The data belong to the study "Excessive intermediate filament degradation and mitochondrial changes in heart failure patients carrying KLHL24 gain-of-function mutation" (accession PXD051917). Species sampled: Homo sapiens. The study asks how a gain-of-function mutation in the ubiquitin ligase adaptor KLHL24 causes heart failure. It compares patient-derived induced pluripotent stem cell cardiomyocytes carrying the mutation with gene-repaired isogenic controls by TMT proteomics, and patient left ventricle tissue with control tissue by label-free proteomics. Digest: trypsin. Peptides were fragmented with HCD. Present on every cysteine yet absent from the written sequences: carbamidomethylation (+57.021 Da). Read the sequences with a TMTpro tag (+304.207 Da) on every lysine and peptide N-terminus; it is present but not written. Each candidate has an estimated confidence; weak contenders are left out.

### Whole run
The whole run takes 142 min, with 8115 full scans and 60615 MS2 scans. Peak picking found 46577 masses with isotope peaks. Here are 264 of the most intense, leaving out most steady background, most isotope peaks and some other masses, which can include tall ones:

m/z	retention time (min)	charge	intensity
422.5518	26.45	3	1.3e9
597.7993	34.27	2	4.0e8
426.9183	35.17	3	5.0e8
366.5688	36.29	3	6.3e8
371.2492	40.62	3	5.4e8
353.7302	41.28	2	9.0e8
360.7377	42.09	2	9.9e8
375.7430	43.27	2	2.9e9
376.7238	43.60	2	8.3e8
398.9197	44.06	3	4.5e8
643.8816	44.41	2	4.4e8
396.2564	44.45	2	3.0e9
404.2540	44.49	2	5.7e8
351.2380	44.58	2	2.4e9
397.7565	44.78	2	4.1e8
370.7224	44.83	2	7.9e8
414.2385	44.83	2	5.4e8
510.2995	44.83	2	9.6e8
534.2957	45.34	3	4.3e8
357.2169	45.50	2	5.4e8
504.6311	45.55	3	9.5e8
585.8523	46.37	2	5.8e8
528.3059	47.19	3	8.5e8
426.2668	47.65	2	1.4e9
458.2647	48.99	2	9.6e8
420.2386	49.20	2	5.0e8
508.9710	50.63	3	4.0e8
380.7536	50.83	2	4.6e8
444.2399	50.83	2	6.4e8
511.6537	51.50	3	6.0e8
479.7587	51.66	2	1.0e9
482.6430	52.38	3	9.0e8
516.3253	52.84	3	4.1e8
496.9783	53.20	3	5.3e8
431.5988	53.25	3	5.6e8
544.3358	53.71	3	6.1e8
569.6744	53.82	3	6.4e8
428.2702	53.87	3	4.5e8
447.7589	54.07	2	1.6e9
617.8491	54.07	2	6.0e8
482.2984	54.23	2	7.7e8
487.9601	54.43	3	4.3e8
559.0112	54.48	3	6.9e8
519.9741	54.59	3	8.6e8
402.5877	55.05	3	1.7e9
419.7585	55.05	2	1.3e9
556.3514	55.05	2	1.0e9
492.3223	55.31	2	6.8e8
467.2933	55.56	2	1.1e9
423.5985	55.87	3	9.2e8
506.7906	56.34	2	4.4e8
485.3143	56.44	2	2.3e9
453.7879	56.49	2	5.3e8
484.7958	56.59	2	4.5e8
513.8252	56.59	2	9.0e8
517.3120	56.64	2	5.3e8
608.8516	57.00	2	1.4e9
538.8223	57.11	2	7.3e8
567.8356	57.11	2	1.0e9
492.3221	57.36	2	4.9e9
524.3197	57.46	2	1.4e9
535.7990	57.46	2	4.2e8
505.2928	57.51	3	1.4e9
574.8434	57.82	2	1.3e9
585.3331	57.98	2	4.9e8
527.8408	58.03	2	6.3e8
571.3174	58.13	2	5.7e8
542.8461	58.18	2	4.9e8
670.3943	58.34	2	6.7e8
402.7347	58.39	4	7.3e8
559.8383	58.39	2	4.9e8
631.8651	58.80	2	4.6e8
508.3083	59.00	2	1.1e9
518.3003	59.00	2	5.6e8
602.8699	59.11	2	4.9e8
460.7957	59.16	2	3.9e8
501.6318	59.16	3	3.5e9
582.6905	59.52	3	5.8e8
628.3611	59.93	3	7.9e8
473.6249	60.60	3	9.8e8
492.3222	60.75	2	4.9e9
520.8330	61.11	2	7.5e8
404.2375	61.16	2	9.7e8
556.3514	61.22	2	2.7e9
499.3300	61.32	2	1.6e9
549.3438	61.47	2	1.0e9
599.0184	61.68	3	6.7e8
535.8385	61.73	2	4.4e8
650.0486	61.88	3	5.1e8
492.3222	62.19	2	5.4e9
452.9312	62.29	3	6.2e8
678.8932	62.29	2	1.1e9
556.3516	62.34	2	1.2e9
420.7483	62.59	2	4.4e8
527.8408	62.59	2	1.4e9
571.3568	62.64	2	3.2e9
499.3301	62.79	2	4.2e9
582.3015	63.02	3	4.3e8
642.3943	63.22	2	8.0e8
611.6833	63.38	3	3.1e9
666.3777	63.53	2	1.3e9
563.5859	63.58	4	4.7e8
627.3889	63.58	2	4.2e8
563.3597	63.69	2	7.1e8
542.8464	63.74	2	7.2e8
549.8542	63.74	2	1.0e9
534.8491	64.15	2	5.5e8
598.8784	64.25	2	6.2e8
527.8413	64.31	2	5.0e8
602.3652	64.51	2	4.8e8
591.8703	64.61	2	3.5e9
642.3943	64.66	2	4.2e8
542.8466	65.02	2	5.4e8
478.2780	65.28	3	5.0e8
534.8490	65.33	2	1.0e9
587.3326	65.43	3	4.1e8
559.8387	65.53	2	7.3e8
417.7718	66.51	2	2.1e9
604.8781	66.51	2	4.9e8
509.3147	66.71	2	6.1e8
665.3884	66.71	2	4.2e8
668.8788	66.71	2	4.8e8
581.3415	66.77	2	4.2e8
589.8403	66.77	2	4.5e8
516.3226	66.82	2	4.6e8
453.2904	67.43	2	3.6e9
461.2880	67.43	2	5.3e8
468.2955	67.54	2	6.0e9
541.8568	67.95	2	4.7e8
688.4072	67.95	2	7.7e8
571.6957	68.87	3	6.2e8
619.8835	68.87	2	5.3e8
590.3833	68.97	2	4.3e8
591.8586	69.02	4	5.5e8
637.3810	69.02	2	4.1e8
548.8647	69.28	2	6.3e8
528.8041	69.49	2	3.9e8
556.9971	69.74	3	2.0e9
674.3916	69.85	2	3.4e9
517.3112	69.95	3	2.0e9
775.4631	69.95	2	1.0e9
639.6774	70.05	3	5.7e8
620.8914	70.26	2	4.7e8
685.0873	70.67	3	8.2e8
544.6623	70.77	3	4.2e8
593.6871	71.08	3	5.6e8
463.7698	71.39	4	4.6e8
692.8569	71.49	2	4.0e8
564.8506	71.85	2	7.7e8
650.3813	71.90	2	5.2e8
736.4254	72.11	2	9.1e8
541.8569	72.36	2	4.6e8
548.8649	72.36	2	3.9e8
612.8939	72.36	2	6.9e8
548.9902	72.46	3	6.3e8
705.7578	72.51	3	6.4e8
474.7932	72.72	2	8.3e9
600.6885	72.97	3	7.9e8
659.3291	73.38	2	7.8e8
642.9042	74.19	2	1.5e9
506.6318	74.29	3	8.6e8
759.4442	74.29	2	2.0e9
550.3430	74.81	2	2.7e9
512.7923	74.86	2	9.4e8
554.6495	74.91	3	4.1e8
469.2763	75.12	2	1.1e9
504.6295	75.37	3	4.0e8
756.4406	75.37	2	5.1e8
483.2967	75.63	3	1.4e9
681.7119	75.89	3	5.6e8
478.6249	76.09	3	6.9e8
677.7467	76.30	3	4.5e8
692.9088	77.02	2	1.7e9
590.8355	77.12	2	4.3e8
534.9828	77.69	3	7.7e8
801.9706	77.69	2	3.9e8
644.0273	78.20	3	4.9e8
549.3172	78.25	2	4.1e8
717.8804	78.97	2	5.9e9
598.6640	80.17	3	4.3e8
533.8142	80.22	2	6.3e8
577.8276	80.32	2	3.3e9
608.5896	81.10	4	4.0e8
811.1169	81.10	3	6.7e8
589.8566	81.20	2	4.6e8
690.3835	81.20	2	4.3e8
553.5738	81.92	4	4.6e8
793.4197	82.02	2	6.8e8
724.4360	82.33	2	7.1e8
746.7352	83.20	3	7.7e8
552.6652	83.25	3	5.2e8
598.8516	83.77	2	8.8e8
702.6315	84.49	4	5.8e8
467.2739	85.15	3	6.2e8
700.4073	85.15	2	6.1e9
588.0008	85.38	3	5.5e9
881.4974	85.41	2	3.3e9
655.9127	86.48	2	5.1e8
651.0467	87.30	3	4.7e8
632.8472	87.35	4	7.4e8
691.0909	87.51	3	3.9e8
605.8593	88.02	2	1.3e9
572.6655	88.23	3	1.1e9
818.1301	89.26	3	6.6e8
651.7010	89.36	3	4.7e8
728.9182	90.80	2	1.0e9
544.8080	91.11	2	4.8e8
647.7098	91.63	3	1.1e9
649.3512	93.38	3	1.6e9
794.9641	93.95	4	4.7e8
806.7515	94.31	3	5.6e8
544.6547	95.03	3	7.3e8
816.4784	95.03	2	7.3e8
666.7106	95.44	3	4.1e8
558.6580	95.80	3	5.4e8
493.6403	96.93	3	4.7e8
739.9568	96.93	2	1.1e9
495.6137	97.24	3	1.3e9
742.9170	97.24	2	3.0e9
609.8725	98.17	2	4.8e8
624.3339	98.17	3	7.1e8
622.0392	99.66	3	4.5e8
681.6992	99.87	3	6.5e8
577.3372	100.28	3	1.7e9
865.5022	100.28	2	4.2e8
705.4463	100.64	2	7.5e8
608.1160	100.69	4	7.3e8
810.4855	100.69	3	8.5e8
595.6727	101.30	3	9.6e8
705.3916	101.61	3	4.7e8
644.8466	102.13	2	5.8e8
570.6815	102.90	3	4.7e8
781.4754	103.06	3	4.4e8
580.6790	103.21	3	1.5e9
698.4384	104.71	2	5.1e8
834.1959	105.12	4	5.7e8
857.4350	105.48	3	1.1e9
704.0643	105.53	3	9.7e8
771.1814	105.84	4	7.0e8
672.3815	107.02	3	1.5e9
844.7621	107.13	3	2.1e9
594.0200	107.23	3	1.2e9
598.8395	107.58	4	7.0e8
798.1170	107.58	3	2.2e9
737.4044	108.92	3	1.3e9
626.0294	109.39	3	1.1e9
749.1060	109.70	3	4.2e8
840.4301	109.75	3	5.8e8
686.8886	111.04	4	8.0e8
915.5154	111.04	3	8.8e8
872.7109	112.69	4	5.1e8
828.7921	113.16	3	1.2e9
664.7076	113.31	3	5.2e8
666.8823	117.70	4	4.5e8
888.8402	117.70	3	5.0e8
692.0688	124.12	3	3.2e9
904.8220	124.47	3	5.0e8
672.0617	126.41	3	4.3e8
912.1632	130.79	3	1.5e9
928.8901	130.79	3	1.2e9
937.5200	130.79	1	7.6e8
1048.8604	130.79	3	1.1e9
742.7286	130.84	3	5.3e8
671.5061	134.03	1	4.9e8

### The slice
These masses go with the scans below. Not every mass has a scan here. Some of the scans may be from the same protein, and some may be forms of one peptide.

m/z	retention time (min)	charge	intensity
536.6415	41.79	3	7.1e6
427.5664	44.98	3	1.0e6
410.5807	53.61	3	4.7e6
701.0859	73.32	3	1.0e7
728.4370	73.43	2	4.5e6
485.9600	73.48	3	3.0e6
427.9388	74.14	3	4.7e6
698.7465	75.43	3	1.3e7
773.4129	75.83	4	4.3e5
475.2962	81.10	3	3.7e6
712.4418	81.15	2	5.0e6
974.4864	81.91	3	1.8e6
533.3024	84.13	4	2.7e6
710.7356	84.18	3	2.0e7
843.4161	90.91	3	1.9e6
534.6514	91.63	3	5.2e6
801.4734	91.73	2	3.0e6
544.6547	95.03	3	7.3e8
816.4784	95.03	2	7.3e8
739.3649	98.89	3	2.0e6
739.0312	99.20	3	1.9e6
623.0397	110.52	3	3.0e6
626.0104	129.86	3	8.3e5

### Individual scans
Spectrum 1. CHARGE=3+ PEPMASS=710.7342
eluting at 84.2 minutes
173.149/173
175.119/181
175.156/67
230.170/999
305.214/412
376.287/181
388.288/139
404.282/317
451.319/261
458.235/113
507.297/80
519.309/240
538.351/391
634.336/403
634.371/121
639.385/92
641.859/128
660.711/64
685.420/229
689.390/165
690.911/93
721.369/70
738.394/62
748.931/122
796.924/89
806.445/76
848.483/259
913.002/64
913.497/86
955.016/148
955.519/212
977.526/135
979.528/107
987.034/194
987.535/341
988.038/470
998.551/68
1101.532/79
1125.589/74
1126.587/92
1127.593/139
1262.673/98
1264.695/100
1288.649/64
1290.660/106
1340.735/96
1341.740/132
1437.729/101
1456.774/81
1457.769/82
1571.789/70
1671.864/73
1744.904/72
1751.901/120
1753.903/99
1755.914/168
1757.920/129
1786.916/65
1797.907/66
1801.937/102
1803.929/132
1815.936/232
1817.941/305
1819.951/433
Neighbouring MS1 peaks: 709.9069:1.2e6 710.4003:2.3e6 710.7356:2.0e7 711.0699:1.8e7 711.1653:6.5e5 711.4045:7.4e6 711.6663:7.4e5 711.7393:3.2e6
Ion assignments: y1 +K 451.319, y2 +S 538.351, y3 +F 685.420, y4 +Y 848.483, y5 +E 977.526, y7(2+) +SK 748.931, y8(2+) +D 806.445, b1 +V 404.282, b2 +D 519.309, b3 +D 634.336, b4 +S 721.369, b6(2+) +KE 641.859, b8(2+) +YF 796.924, b6-H2O 1264.695, a1 376.287, tag ion 305.214
Interpretation: VDDSKEYFSK
Assignment confidence: 0.99

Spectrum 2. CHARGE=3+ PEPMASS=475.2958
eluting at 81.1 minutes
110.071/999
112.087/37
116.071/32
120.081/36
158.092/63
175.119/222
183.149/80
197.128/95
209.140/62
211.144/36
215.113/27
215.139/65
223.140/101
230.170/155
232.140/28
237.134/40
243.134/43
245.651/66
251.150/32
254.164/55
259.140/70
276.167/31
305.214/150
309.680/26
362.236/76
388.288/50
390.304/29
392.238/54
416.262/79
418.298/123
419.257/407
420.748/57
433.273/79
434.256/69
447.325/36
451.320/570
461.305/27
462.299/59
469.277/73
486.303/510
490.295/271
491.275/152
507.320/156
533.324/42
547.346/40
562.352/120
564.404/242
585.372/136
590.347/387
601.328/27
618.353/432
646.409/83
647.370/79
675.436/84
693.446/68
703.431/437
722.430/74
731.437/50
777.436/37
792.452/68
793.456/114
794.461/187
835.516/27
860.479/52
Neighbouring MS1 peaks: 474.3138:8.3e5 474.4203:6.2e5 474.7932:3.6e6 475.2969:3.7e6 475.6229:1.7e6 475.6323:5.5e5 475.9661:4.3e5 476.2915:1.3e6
Ion assignments: y1 +K 451.320, y2 +L 564.404, y3 +E 693.446, b1 +N 419.257, b2 +A 490.295, b3 +Q 618.353, b4 +L 731.437, b5 +E 860.479, y3-H2O 675.436, b3-NH3 601.328, a2 462.299, tag ion 305.214
Interpretation: NAQLELK
Assignment confidence: 0.99

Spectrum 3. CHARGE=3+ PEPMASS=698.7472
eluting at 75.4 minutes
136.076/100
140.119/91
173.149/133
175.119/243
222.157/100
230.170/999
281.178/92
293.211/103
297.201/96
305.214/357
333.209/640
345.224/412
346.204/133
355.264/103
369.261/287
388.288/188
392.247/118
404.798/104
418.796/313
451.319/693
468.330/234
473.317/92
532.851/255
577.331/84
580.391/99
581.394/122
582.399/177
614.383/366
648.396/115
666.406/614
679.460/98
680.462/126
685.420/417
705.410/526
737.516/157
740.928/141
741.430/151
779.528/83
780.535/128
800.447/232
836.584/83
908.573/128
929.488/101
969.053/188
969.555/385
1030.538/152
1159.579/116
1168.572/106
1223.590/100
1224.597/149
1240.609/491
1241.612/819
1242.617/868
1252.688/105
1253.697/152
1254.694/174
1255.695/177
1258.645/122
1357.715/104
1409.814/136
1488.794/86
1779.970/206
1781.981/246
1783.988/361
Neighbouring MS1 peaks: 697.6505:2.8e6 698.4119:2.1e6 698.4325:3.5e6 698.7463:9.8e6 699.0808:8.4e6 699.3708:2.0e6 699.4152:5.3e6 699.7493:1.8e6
Ion assignments: y1 +K 451.319, y2 +Y 614.383, y3 +A 685.420, y4 +D 800.447, y5 +E 929.488, y6 +T 1030.538, y7 +E 1159.579, y8 +V 1258.645, y9 +V 1357.715, b1 +K 737.516, b1(2+) 369.261, b2 +V 836.584, b2(2+) 418.796, b3(2+) +V 468.330, b4(2+) +E 532.851, b7 +TED 1409.814, b7(2+) 705.410, b8(2+) +A 740.928, y8-NH3 1241.612, Y immonium 136.076, tag ion 305.214, b8(2+) isotope 741.430, y8-NH3 isotope 1242.617
Interpretation: KVVETEDAYK
Assignment confidence: 0.99

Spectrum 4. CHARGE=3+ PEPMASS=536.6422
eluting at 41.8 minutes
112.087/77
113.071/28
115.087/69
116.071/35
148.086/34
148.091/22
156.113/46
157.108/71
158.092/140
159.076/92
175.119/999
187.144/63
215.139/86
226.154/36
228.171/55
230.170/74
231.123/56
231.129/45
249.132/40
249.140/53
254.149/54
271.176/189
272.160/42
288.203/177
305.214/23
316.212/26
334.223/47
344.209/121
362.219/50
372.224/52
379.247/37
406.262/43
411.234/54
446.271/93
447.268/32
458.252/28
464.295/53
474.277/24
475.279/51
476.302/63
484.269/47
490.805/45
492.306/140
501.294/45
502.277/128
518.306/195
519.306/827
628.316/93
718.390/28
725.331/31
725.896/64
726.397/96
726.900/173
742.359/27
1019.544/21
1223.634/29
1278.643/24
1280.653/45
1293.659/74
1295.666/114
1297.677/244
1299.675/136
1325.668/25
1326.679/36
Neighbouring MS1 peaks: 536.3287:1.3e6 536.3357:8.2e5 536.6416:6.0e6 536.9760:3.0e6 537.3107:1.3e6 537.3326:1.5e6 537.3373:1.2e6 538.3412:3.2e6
Ion assignments: y1 +R 175.119, y6 628.316, y7 +N 742.359, b3(2+) +EKN 490.805, y1-H2O 157.108, y1-NH3 158.092, y7-NH3 725.331, a1 406.262, R-NH3 immonium 112.087, tag ion 305.214
Interpretation: EKNPGNQGR
Assignment confidence: 0.90

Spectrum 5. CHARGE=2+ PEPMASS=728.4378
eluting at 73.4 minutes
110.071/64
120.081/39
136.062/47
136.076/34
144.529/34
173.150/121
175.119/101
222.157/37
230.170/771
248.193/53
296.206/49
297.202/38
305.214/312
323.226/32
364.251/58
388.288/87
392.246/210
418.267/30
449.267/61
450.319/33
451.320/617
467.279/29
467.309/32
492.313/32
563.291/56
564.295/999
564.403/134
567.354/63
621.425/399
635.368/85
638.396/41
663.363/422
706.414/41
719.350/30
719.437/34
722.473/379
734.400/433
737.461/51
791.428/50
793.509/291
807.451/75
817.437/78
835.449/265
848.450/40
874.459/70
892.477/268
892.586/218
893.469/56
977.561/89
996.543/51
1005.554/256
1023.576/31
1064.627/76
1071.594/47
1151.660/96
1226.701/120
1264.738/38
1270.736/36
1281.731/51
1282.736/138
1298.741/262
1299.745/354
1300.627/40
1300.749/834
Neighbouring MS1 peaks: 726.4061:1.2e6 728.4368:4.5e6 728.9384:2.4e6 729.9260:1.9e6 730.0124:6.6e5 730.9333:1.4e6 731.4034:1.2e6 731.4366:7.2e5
Ion assignments: y1 +K 451.320, y2 +L 564.403, y3 +G 621.425, y4 +T 722.473, y5 +A 793.509, y6 +V 892.586, y8 +GD 1064.627, b1 +S 392.246, b2 +G 449.267, b3 +D 564.295, b4 +V 663.363, b5 +A 734.400, b6 +T 835.449, b7 +G 892.477, b8 +L 1005.554, b6-H2O 817.437, b7-H2O 874.459, a1 364.251, a4 635.368, a6 807.451, a8 977.561, parent-H2O(2+) 719.437, tag ion 305.214
Interpretation: SGDVATGLK
Assignment confidence: 0.99

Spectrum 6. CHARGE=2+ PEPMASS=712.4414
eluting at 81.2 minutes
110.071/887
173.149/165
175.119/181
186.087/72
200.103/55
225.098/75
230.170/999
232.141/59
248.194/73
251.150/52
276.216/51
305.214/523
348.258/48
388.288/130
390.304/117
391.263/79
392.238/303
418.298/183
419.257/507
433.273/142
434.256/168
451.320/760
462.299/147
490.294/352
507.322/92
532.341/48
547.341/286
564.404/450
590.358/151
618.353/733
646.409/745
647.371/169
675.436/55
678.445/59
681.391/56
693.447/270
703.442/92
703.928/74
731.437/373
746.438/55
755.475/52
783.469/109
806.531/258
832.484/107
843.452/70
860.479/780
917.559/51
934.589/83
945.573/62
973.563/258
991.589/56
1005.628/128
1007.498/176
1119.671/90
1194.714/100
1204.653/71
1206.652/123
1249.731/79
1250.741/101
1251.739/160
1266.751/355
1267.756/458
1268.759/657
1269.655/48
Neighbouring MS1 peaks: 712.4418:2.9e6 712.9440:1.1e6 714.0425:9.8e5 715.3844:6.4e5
Same neutral mass as scan 2, in a different charge state and at about the same time. The peaks in common include scan 2's b1, b2, b3, b4, b5, y1, y2 and y3.
Ion assignments: y1 +K 451.320, y2 +L 564.404, y3 +E 693.447, y4 +L 806.531, y5 +Q 934.589, y6 +A 1005.628, b1 +N 419.257, b2 +A 490.294, b3 +Q 618.353, b4 +L 731.437, b5 +E 860.479, b6 +L 973.563, y3-H2O 675.436, y5-NH3 917.559, b5-NH3 843.452, a1 391.263, a2 462.299, a3 590.358, a5 832.484, a6 945.573, parent-H2O(2+) 703.442, parent-NH3(2+) 703.928, tag ion 305.214
Interpretation: NAQLELK
Assignment confidence: 0.99

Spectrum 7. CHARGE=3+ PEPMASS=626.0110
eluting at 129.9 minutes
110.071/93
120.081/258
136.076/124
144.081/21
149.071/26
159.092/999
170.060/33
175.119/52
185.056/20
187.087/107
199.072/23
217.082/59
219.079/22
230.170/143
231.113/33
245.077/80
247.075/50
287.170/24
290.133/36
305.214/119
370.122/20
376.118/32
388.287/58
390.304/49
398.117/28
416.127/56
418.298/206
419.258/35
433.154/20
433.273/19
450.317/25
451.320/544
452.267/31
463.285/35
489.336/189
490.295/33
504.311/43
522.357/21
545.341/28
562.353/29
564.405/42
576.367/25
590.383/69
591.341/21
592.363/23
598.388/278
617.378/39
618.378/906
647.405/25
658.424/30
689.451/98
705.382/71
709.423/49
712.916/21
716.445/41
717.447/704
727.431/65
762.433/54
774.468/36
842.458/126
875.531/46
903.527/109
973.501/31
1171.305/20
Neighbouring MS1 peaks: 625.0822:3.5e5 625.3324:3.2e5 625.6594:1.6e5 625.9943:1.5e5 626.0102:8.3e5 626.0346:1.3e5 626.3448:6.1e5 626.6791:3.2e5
Ion assignments: y1 +K 451.320, y2 +F 598.388, y3 +E 727.431, y4 +D 842.458, y5 +M 973.501, b1 +L 418.298, b2 +A 489.336, b3 +E 618.378, b4 +V 717.447, b5 +W 903.527, y3-H2O 709.423, a1 390.304, a3 590.383, a4 689.451, a5 875.531, internal DE-CO 217.082, internal MD-CO 219.079, internal DE 245.077, internal MD 247.075, internal MDE 376.118, internal WMD 433.154, F immonium 120.081, W immonium 159.092, tag ion 305.214
Interpretation: LAEVWMDEFK
Assignment confidence: 0.99

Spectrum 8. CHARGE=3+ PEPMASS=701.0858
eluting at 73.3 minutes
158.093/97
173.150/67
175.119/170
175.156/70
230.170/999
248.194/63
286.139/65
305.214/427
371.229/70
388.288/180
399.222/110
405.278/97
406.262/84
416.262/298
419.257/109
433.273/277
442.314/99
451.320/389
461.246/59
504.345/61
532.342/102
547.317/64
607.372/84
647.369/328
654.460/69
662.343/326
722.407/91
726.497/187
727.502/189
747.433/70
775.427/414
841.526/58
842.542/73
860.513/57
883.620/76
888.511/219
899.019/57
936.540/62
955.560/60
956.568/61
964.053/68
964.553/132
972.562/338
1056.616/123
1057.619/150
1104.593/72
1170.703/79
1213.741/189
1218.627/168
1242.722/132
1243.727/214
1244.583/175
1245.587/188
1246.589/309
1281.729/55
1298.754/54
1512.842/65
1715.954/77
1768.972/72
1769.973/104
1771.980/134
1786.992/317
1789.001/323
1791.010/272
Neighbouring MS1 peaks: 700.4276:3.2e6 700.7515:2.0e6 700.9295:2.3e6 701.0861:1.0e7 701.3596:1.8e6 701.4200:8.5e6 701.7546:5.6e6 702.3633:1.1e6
Ion assignments: y1 +K 451.320, y2 +K 883.620, y2(2+) 442.314, y5 +SEN 1213.741, y5(2+) 607.372, b1 +N 419.257, b2 +Q 547.317, b3 +D 662.343, b4 +L 775.427, b5 +I 888.511, b7 +SE 1104.593, b8 +N 1218.627, a4 747.433, a5 860.513, tag ion 305.214
Interpretation: NQDLISENKK
Assignment confidence: 0.99

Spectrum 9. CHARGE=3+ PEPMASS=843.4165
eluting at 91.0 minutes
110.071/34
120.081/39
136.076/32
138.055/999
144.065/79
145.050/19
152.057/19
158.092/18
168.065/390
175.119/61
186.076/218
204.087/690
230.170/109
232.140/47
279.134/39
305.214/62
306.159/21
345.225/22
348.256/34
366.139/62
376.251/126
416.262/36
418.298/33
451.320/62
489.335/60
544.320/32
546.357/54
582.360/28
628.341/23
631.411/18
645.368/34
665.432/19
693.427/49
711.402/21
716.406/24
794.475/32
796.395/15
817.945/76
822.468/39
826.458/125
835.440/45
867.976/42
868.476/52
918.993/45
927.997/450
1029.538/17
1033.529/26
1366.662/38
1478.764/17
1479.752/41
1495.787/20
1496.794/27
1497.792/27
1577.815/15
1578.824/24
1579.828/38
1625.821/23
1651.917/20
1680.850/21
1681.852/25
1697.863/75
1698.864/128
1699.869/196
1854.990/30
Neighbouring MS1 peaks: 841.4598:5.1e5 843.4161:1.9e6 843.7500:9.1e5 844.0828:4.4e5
Ion assignments: y1 +R 175.119, y2 +G 232.140, y3 +L 345.225, y4 +A 416.262, y5 +Q 544.320, y6 +T 645.368, y7 +A 716.406, b1 +A 376.251, b2 +L 489.335, b3 +G 546.357, b4 +F 693.427, b5 +E 822.468, y1-NH3 158.092, y6-NH3 628.341, a1 348.256, a4 665.432, a5 794.475, HexNAc fragment oxonium 138.055, HexNAc fragment oxonium 144.065, HexNAc-2H2O oxonium 168.065, HexNAc-H2O oxonium 186.076, HexNAc oxonium 204.087, HexHexNAc oxonium 366.139, Y0(2+) 826.458, Y1(2+) 927.997, Y2(2+) 1029.538, Y0 1651.917, Y1 1854.990, F immonium 120.081, tag ion 305.214
Interpretation: ALGFENATQALGR plus an N-glycan near 876 Da; its composition is open
Assignment confidence: 0.90

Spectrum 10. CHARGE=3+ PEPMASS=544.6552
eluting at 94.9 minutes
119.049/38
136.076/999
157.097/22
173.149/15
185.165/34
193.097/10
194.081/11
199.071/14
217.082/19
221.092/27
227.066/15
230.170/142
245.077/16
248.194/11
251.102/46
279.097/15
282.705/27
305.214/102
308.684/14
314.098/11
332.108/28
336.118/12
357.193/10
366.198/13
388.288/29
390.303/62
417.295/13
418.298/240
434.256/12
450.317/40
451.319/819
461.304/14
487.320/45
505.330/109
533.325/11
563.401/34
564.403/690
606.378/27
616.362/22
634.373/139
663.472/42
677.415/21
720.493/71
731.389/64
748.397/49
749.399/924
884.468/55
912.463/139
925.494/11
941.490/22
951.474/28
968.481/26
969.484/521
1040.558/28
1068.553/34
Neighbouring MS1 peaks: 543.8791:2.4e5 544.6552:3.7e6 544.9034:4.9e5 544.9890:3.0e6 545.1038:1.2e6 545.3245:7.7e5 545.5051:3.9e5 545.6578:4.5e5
Ion assignments: y1 +K 451.319, y2 +L 564.403, y2(2+) 282.705, y3 +V 663.472, y4 +G 720.493, b1 +L 418.298, b2 +S 505.330, b3 +E 634.373, b4 +D 749.399, b5 +Y 912.463, b6 +G 969.484, b7 +V 1068.553, b2-H2O 487.320, b3-H2O 616.362, b4-H2O 731.389, b6-H2O 951.474, a1 390.303, a3 606.378, a5 884.468, a6 941.490, a7 1040.558, internal GV 157.097, internal YG-CO 193.097, internal SE-H2O 199.071, internal SE 217.082, internal YG 221.092, internal ED-H2O 227.066, internal ED 245.077, internal DY-CO 251.102, internal DY 279.097, internal SED-H2O 314.098, internal SED 332.108, internal DYG 336.118, Y immonium 136.076, tag ion 305.214
Interpretation: LSEDYGVLK
Assignment confidence: 0.99

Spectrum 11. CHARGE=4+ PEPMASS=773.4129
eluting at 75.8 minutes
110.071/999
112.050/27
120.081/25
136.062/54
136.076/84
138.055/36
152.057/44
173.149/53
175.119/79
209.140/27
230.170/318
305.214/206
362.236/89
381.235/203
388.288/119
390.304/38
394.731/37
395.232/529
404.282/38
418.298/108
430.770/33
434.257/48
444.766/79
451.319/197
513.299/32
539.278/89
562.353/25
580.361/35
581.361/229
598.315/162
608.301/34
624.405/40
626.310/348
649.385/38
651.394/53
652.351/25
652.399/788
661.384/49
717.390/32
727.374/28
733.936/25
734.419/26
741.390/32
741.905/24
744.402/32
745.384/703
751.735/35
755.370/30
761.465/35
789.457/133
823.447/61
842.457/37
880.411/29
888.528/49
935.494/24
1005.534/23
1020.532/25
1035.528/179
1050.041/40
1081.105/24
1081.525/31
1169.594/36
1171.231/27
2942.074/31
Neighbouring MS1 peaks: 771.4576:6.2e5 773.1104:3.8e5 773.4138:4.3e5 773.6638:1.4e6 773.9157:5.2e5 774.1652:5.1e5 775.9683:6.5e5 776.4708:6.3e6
Ion assignments: y1 +K 451.319, y2 +E 580.361, y4 +EN 823.447, y6 +PD 1035.528, y7(2+) +K 734.419, y9(2+) +SE 842.457, y13(2+) 1020.532, b1 +L 418.298, b2 +Y 581.361, b3 +A 652.399, b4 +H 789.457, b4(2+) 395.232, b5 +V 888.528, b5(2+) 444.766, y2-H2O 562.353, a1 390.304, a3 624.405, a4 761.465, internal SEK 649.385, H immonium 110.071, Y immonium 136.076, tag ion 305.214
Interpretation: LYAHVYGNGQSEKPDENEK
Assignment confidence: 0.99

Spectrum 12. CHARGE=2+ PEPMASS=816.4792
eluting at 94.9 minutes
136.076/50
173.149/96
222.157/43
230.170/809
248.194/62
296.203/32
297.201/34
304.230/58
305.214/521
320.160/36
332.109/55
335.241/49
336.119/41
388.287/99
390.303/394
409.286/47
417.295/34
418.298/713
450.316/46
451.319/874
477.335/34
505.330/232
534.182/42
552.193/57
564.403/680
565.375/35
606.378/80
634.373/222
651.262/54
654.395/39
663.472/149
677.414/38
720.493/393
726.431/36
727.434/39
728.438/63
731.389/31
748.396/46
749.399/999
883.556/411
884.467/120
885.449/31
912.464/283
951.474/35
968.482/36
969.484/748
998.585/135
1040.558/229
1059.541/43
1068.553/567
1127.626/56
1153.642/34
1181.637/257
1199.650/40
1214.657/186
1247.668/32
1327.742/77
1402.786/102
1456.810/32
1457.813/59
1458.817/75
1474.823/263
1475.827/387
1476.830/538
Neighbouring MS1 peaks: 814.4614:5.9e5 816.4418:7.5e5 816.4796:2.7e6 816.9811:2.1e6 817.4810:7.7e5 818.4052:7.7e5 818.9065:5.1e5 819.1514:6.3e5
Same neutral mass as scan 10, at another charge and at about the same time. Shared peaks include scan 10's b4, b5, b6, b7, y1, y2, y3 and y4.
Ion assignments: y1 +K 451.319, y2 +L 564.403, y3 +V 663.472, y4 +G 720.493, y5 +Y 883.556, y6 +D 998.585, y7 +E 1127.626, y8 +S 1214.657, b1 +L 418.298, b2 +S 505.330, b3 +E 634.373, b4 +D 749.399, b5 +Y 912.464, b6 +G 969.484, b7 +V 1068.553, b8 +L 1181.637, b4-H2O 731.389, b6-H2O 951.474, a1 390.303, a2 477.335, a3 606.378, a5 884.467, a7 1040.558, a8 1153.642, internal YGV 320.160, internal SED 332.109, internal DYG 336.119, Y immonium 136.076, tag ion 305.214
Interpretation: LSEDYGVLK
Assignment confidence: 0.99

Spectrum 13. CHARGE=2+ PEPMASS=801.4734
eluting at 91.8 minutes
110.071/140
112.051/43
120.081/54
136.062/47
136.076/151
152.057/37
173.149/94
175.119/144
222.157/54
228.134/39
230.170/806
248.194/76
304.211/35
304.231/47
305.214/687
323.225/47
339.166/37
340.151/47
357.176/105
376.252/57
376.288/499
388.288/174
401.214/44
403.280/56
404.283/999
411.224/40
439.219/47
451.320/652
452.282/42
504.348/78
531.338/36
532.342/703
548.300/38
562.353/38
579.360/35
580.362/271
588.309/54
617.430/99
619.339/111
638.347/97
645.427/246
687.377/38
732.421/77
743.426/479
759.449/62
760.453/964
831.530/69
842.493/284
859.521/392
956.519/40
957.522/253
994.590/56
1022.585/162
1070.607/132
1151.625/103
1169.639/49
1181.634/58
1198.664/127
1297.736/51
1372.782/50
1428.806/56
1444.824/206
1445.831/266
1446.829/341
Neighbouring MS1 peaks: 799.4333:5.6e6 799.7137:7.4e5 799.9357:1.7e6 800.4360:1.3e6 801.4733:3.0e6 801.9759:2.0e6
Ion assignments: y1 +K 451.320, y2 +E 580.362, y3 +Y 743.426, y4 +V 842.493, y5 +D 957.522, y6 +I 1070.607, y7 +Q 1198.664, b1 +V 404.283, b2 +Q 532.342, b3 +I 645.427, b4 +D 760.453, b5 +V 859.521, b6 +Y 1022.585, b7 +E 1151.625, y2-H2O 562.353, y7-NH3 1181.634, a1 376.288, a2 504.348, a3 617.430, a5 831.530, a6 994.590, internal QID 357.176, Y immonium 136.076, tag ion 305.214
Interpretation: VQIDVYEK
Assignment confidence: 0.99

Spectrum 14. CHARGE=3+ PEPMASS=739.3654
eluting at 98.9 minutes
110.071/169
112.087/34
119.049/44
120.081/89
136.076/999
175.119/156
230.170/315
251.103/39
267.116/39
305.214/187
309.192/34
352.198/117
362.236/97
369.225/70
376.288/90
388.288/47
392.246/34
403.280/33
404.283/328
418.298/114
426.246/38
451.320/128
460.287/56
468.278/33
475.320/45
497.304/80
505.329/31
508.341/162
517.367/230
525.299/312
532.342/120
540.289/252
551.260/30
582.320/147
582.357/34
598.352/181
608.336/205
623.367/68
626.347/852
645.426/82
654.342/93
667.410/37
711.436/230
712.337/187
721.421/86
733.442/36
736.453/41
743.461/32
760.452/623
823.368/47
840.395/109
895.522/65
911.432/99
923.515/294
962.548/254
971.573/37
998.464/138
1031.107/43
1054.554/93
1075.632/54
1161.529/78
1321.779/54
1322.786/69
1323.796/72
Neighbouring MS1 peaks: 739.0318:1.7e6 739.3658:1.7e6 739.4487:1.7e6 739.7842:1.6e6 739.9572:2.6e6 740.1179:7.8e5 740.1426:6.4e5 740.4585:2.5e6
Ion assignments: y1 +R 175.119, y3 +PP 369.225, y4 +G 426.246, y6 +GG 540.289, y8 +GN(deam) 712.337, y9 +Q 840.395, y10 +A 911.432, y11 +S 998.464, y12 +Y 1161.529, b1 +L 418.298, b2 +G 475.320, b3 +G 532.342, b4 +L 645.426, b5 +D 760.452, b6 +Y 923.515, b7 +M 1054.554, y3-NH3 352.198, y9-NH3 823.368, a6 895.522, internal YS 251.103, R-NH3 immonium 112.087, Y immonium 136.076, tag ion 305.214
Interpretation: LGGLDYMYSAQGN(deam)GGGPPR as its M+1 isotope
Assignment confidence: 0.90

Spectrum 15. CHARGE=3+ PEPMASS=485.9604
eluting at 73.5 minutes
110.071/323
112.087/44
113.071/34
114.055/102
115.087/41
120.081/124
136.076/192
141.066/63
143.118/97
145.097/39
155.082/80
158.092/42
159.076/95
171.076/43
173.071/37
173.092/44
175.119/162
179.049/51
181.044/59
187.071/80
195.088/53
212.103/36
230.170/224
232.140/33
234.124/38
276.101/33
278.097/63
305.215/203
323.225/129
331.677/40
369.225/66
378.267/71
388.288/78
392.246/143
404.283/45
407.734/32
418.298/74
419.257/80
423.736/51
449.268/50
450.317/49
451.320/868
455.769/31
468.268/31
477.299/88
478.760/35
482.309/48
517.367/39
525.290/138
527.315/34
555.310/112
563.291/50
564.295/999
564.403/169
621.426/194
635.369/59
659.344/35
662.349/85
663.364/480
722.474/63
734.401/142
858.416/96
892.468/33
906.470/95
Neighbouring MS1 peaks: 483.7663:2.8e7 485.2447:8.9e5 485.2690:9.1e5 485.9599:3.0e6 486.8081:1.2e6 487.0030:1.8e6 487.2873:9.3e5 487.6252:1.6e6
The same neutral mass as scan 5, at another charge and at about the same time. Shared peaks include that scan's b3, b4, b5, b7, y1, y2, y3 and y4.
Ion assignments: y1 +K 451.320, y2 +L 564.403, y3 +G 621.426, y4 +T 722.474, b1 +S 392.246, b2 +G 449.268, b3 +D 564.295, b4 +V 663.364, b5 +A 734.401, b7 +TG 892.468, a4 635.369, internal TG-H2O 141.066, internal AT-CO 145.097, internal AT-H2O 155.082, internal TG 159.076, internal AT 173.092, tag ion 305.215
Interpretation: SGDVATGLK
Assignment confidence: 0.99

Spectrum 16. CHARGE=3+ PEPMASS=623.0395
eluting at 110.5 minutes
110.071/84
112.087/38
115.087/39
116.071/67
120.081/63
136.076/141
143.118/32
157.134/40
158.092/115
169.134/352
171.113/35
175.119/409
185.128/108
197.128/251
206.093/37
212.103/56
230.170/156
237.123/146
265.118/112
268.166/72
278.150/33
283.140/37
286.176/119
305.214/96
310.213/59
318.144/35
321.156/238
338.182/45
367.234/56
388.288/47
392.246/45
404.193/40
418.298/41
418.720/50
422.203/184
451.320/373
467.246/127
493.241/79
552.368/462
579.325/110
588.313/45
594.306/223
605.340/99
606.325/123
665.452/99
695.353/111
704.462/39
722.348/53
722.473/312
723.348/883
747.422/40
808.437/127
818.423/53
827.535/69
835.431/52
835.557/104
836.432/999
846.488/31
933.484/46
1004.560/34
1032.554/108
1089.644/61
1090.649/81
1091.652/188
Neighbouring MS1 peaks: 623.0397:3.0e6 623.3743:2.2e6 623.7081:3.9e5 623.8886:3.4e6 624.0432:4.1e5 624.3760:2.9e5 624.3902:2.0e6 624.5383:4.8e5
Ion assignments: y1 +K 451.320, y2 +T 552.368, y3 +L 665.452, y4 +G 722.473, y5 +L 835.557, b1 +S 392.246, b3 +SD 594.306, b4 +E 723.348, b5 +L 836.432, b6 +P 933.484, b7 +V 1032.554, y4-H2O 704.462, b5-H2O 818.423, a4 695.353, a5 808.437, a7 1004.560, internal LG-CO 143.118, internal PV-CO 169.134, internal LG 171.113, internal PV 197.128, internal LPV 310.213, internal PVLG 367.234, tag ion 305.214
Interpretation: SSDELPVLGLTK
Assignment confidence: 0.99

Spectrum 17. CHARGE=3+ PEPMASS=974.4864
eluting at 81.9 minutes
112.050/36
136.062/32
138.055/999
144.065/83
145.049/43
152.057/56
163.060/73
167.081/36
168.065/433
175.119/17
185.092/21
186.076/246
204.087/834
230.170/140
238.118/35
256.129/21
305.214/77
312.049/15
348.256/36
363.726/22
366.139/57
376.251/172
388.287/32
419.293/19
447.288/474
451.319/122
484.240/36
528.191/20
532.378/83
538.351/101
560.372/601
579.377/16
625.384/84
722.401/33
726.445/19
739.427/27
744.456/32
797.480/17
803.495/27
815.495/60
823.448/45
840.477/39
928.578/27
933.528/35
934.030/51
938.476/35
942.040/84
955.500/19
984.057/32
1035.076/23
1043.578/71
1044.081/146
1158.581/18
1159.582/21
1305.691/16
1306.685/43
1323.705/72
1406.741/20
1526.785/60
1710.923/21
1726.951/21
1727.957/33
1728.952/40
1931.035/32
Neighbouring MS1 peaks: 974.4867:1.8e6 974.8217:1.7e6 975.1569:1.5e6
Ion assignments: y1 +K 451.319, y2 +S 538.351, y3 +S 625.384, y4 +N 739.427, y5 +T 840.477, y6 +D 955.500, y10 1323.705, b1 +A 376.251, b2 +A 447.288, b3 +I 560.372, b5 +PS 744.456, b6 +A 815.495, b7 +L 928.578, y4-NH3 722.401, y5-NH3 823.448, y6-NH3 938.476, y10-H2O 1305.691, y10-NH3 1306.685, b5-H2O 726.445, b6-H2O 797.480, a1 348.256, a2 419.293, a3 532.378, HexNAc fragment oxonium 138.055, HexNAc fragment oxonium 144.065, HexNAc-2H2O oxonium 168.065, HexNAc-H2O oxonium 186.076, HexNAc oxonium 204.087, HexHexNAc oxonium 366.139, Hex2HexNAc oxonium 528.191, Y0(2+) 942.040, Y1(2+) 1043.578, internal PS-H2O 167.081, internal PS 185.092, internal PSA-H2O 238.118, internal PSA 256.129, internal PSALD 484.240, tag ion 305.214, Y1(2+) isotope 1044.081
Interpretation: AAIPSALDTNSSK plus an N-glycan near 1038 Da; its composition is open
Assignment confidence: 0.90

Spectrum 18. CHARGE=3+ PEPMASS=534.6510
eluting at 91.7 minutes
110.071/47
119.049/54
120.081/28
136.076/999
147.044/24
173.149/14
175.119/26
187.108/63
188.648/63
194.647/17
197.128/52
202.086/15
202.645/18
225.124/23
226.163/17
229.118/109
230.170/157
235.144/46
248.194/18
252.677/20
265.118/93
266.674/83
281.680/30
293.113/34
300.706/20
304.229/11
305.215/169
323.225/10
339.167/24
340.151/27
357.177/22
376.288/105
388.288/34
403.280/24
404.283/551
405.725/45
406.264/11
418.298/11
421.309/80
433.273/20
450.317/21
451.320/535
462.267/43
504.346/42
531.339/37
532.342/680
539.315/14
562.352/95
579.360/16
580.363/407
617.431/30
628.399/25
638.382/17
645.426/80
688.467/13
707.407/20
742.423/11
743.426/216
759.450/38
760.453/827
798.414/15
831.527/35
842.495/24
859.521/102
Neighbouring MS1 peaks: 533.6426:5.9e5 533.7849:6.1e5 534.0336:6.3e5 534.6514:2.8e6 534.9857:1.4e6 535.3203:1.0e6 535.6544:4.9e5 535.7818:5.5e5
The same neutral mass as scan 13, in a different charge state and at about the same time. The peaks in common include scan 13's b2, b3, b4, b5, y1, y2, y3 and y4.
Ion assignments: y1 +K 451.320, y1(2+) 226.163, y2 +E 580.363, y3 +Y 743.426, y4 +V 842.495, b1 +V 404.283, b2 +Q 532.342, b3 +I 645.426, b4 +D 760.453, b5 +V 859.521, y2-H2O 562.352, y2-H2O(2+) 281.680, b3-NH3 628.399, a1 376.288, a2 504.346, a3 617.431, a5 831.527, internal ID 229.118, internal YE-CO 265.118, internal YE 293.113, internal QID 357.177, Y immonium 136.076, tag ion 305.215
Interpretation: VQIDVYEK
Assignment confidence: 0.99

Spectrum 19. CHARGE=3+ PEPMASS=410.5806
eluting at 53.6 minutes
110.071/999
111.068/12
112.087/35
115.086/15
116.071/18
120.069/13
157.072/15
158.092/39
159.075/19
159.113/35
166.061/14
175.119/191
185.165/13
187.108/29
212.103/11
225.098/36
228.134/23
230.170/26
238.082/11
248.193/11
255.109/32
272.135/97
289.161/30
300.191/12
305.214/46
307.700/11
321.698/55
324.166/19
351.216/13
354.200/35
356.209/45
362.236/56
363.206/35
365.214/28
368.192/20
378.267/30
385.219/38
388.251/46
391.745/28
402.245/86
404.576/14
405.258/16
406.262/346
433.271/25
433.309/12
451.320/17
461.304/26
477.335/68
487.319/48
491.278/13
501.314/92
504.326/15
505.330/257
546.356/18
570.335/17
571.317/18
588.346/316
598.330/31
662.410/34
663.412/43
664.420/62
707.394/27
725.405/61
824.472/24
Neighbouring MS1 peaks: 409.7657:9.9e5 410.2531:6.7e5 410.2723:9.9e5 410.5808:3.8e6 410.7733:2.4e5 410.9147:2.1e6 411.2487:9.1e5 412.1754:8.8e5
Ion assignments: y1 +R 175.119, y2 +N 289.161, y3 +I 402.245, y4 +V 501.314, y5 +S 588.346, y6 +H 725.405, y6(2+) 363.206, y7 +V 824.472, b1 +T 406.262, b2 +V 505.330, b3(2+) +H 321.698, b4(2+) +S 365.214, y1-NH3 158.092, y2-NH3 272.135, y3-NH3 385.219, y5-H2O 570.335, y5-NH3 571.317, y6-H2O 707.394, y6-H2O(2+) 354.200, b2-H2O 487.319, b4-H2O(2+) 356.209, a1 378.267, a2 477.335, parent-H2O(3+) 404.576, internal SV-CO 159.113, internal SV 187.108, internal HS 225.098, internal IN 228.134, internal SVI 300.191, internal VHS 324.166, H immonium 110.071, R-NH3 immonium 112.087, tag ion 305.214
Interpretation: TVHSVINR
Assignment confidence: 0.90
Not ruled out: TVHSVLNR [0.10]

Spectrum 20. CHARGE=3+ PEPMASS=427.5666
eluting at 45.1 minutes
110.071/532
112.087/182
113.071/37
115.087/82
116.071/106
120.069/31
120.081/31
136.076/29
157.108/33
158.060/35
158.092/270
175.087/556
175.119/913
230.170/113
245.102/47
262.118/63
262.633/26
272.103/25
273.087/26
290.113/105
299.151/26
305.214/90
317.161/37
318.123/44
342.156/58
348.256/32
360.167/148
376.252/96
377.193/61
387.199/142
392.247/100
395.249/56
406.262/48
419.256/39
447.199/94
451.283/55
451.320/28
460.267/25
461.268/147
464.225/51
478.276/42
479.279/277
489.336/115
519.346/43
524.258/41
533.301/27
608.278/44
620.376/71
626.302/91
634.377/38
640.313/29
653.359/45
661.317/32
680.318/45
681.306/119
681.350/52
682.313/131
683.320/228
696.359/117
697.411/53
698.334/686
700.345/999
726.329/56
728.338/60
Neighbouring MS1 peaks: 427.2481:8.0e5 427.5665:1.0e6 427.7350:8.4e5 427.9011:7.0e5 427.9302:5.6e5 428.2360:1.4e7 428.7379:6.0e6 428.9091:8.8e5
Ion assignments: y1 +R 175.119, y3 +PD 387.199, y4 +H 524.258, y4(2+) 262.633, y5 +H 661.317, b1 +A 376.252, b2 +L 489.336, b3 +M 620.376, y1-H2O 157.108, y1-NH3 158.092, a1 348.256, H immonium 110.071, R-NH3 immonium 112.087, tag ion 305.214
Interpretation: ALMHHPDR
Assignment confidence: 0.99

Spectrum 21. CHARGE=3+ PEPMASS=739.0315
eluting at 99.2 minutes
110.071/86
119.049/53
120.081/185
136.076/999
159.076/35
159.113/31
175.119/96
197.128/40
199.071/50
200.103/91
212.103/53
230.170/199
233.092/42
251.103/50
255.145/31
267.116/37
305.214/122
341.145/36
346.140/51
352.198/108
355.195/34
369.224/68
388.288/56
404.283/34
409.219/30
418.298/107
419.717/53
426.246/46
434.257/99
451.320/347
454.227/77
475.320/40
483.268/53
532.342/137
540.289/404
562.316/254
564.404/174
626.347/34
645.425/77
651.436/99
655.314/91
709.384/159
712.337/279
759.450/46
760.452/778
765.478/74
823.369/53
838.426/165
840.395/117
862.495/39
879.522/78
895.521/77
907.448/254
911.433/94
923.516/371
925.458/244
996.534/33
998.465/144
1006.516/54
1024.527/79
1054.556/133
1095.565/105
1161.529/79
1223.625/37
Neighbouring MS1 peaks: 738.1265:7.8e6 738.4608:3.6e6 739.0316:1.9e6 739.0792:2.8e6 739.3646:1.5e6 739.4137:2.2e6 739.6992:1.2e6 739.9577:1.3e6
Ion assignments: y1 +R 175.119, y3 +PP 369.224, y4 +G 426.246, y5 +G 483.268, y6 +G 540.289, y7 +N(deam) 655.314, y8 +G 712.337, y9 +Q 840.395, y10 +A 911.433, y11 +S 998.465, y12 +Y 1161.529, b1 +L 418.298, b2 +G 475.320, b3 +G 532.342, b4 +L 645.425, b5 +D 760.452, b6 +Y 923.516, b7 +M 1054.556, y2-NH3 255.145, y3-NH3 352.198, y4-NH3 409.219, y9-NH3 823.369, a6 895.521, internal SA 159.076, internal AQ 200.103, internal GGP 212.103, internal YS-H2O 233.092, internal YS 251.103, Y immonium 136.076, tag ion 305.214
Interpretation: LGGLDYMYSAQGN(deam)GGGPPR
Assignment confidence: 0.99

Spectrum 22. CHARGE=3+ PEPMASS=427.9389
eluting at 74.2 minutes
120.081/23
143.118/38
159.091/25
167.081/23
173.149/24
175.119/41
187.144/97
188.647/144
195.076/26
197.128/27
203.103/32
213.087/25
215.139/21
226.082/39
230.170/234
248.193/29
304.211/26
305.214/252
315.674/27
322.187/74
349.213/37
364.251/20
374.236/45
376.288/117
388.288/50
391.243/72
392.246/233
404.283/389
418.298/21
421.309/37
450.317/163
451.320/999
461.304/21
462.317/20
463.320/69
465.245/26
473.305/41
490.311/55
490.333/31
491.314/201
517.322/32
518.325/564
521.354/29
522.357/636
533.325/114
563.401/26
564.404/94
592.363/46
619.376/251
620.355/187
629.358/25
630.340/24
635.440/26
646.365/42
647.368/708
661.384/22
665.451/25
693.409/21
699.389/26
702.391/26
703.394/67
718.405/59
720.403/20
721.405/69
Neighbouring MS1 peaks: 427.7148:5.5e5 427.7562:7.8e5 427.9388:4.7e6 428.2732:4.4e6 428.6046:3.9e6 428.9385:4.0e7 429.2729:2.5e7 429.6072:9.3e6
Ion assignments: y1 +K 451.320, y2 +L 564.404, b1 +V 404.283, b2 +E 533.325, b4 +AG 661.384, b5 +G 718.405, a1 376.288, tag ion 305.214
Interpretation: VEAGGLK
Assignment confidence: 0.80

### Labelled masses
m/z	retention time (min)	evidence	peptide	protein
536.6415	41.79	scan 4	EKNPGNQGR	MIA3
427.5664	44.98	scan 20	ALMHHPDR	DNAJC7
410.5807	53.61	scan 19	TVHSVINR	GALNT1 (or a close relative)
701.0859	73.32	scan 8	NQDLISENKK	MIA3
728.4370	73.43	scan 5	SGDVATGLK	TTC27
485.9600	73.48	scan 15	SGDVATGLK	TTC27
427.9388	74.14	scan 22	VEAGGLK (uncertain)	SCYL1, if the peptide is right
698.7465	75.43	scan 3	KVVETEDAYK	RAB35
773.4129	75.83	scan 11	LYAHVYGNGQSEKPDENEK	TTC27
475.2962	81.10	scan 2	NAQLELK	DNAJC7
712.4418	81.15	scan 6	NAQLELK	DNAJC7
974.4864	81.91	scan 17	AAIPSALDTNSSK plus an N-glycan near 1038 Da; its composition is open	LGALS3BP
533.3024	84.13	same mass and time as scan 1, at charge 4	VDDSKEYFSK	PRDX2
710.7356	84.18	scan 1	VDDSKEYFSK	PRDX2
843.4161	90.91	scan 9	ALGFENATQALGR plus an N-glycan near 876 Da; its composition is open	LGALS3BP
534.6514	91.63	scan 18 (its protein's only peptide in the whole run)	VQIDVYEK	PCYOX1L (rests on one peptide)
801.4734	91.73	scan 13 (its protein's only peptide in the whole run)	VQIDVYEK	PCYOX1L (rests on one peptide)
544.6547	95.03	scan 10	LSEDYGVLK	PRDX2
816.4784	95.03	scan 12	LSEDYGVLK	PRDX2
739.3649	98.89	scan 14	LGGLDYMYSAQGN(deam)GGGPPR as its M+1 isotope	SCYL1
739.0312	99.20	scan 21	LGGLDYMYSAQGN(deam)GGGPPR	SCYL1
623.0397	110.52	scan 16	SSDELPVLGLTK	LGALS3BP
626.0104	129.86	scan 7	LAEVWMDEFK	GALNT1 (or a close relative)

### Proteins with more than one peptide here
- Scans 1, 10 and 12: 2 peptides of Peroxiredoxin-2 (PRDX2, P32119). These scans cover residues 111-119 and 187-196 of its 198 residues.
- Scans 2, 6 and 20: 2 peptides of DnaJ homolog subfamily C member 7 (DNAJC7, Q99615). These scans cover residues 369-375 and 405-412 of its 494 residues.
- Scans 4 and 8: 2 peptides of Transport and Golgi organization protein 1 homolog (MIA3, Q5JRA6). These scans cover residues 744-752 and 1300-1309 of its 1907 residues.
- Scans 5, 11 and 15: 2 peptides of Tetratricopeptide repeat protein 27 (TTC27, Q6P3X3). These scans cover residues 683-691 and 714-732 of its 843 residues.
- Scans 7 and 19: 2 peptides of Polypeptide N-acetylgalactosaminyltransferase 1 (GALNT1, Q10472). These scans cover residues 135-142 and 369-378 of its 559 residues. Each could also come from a close relative.
- Scans 9, 16 and 17: 3 peptides of Galectin-3-binding protein (LGALS3BP, Q08380). These scans cover residues 64-76, 497-508 and 542-554 of its 585 residues.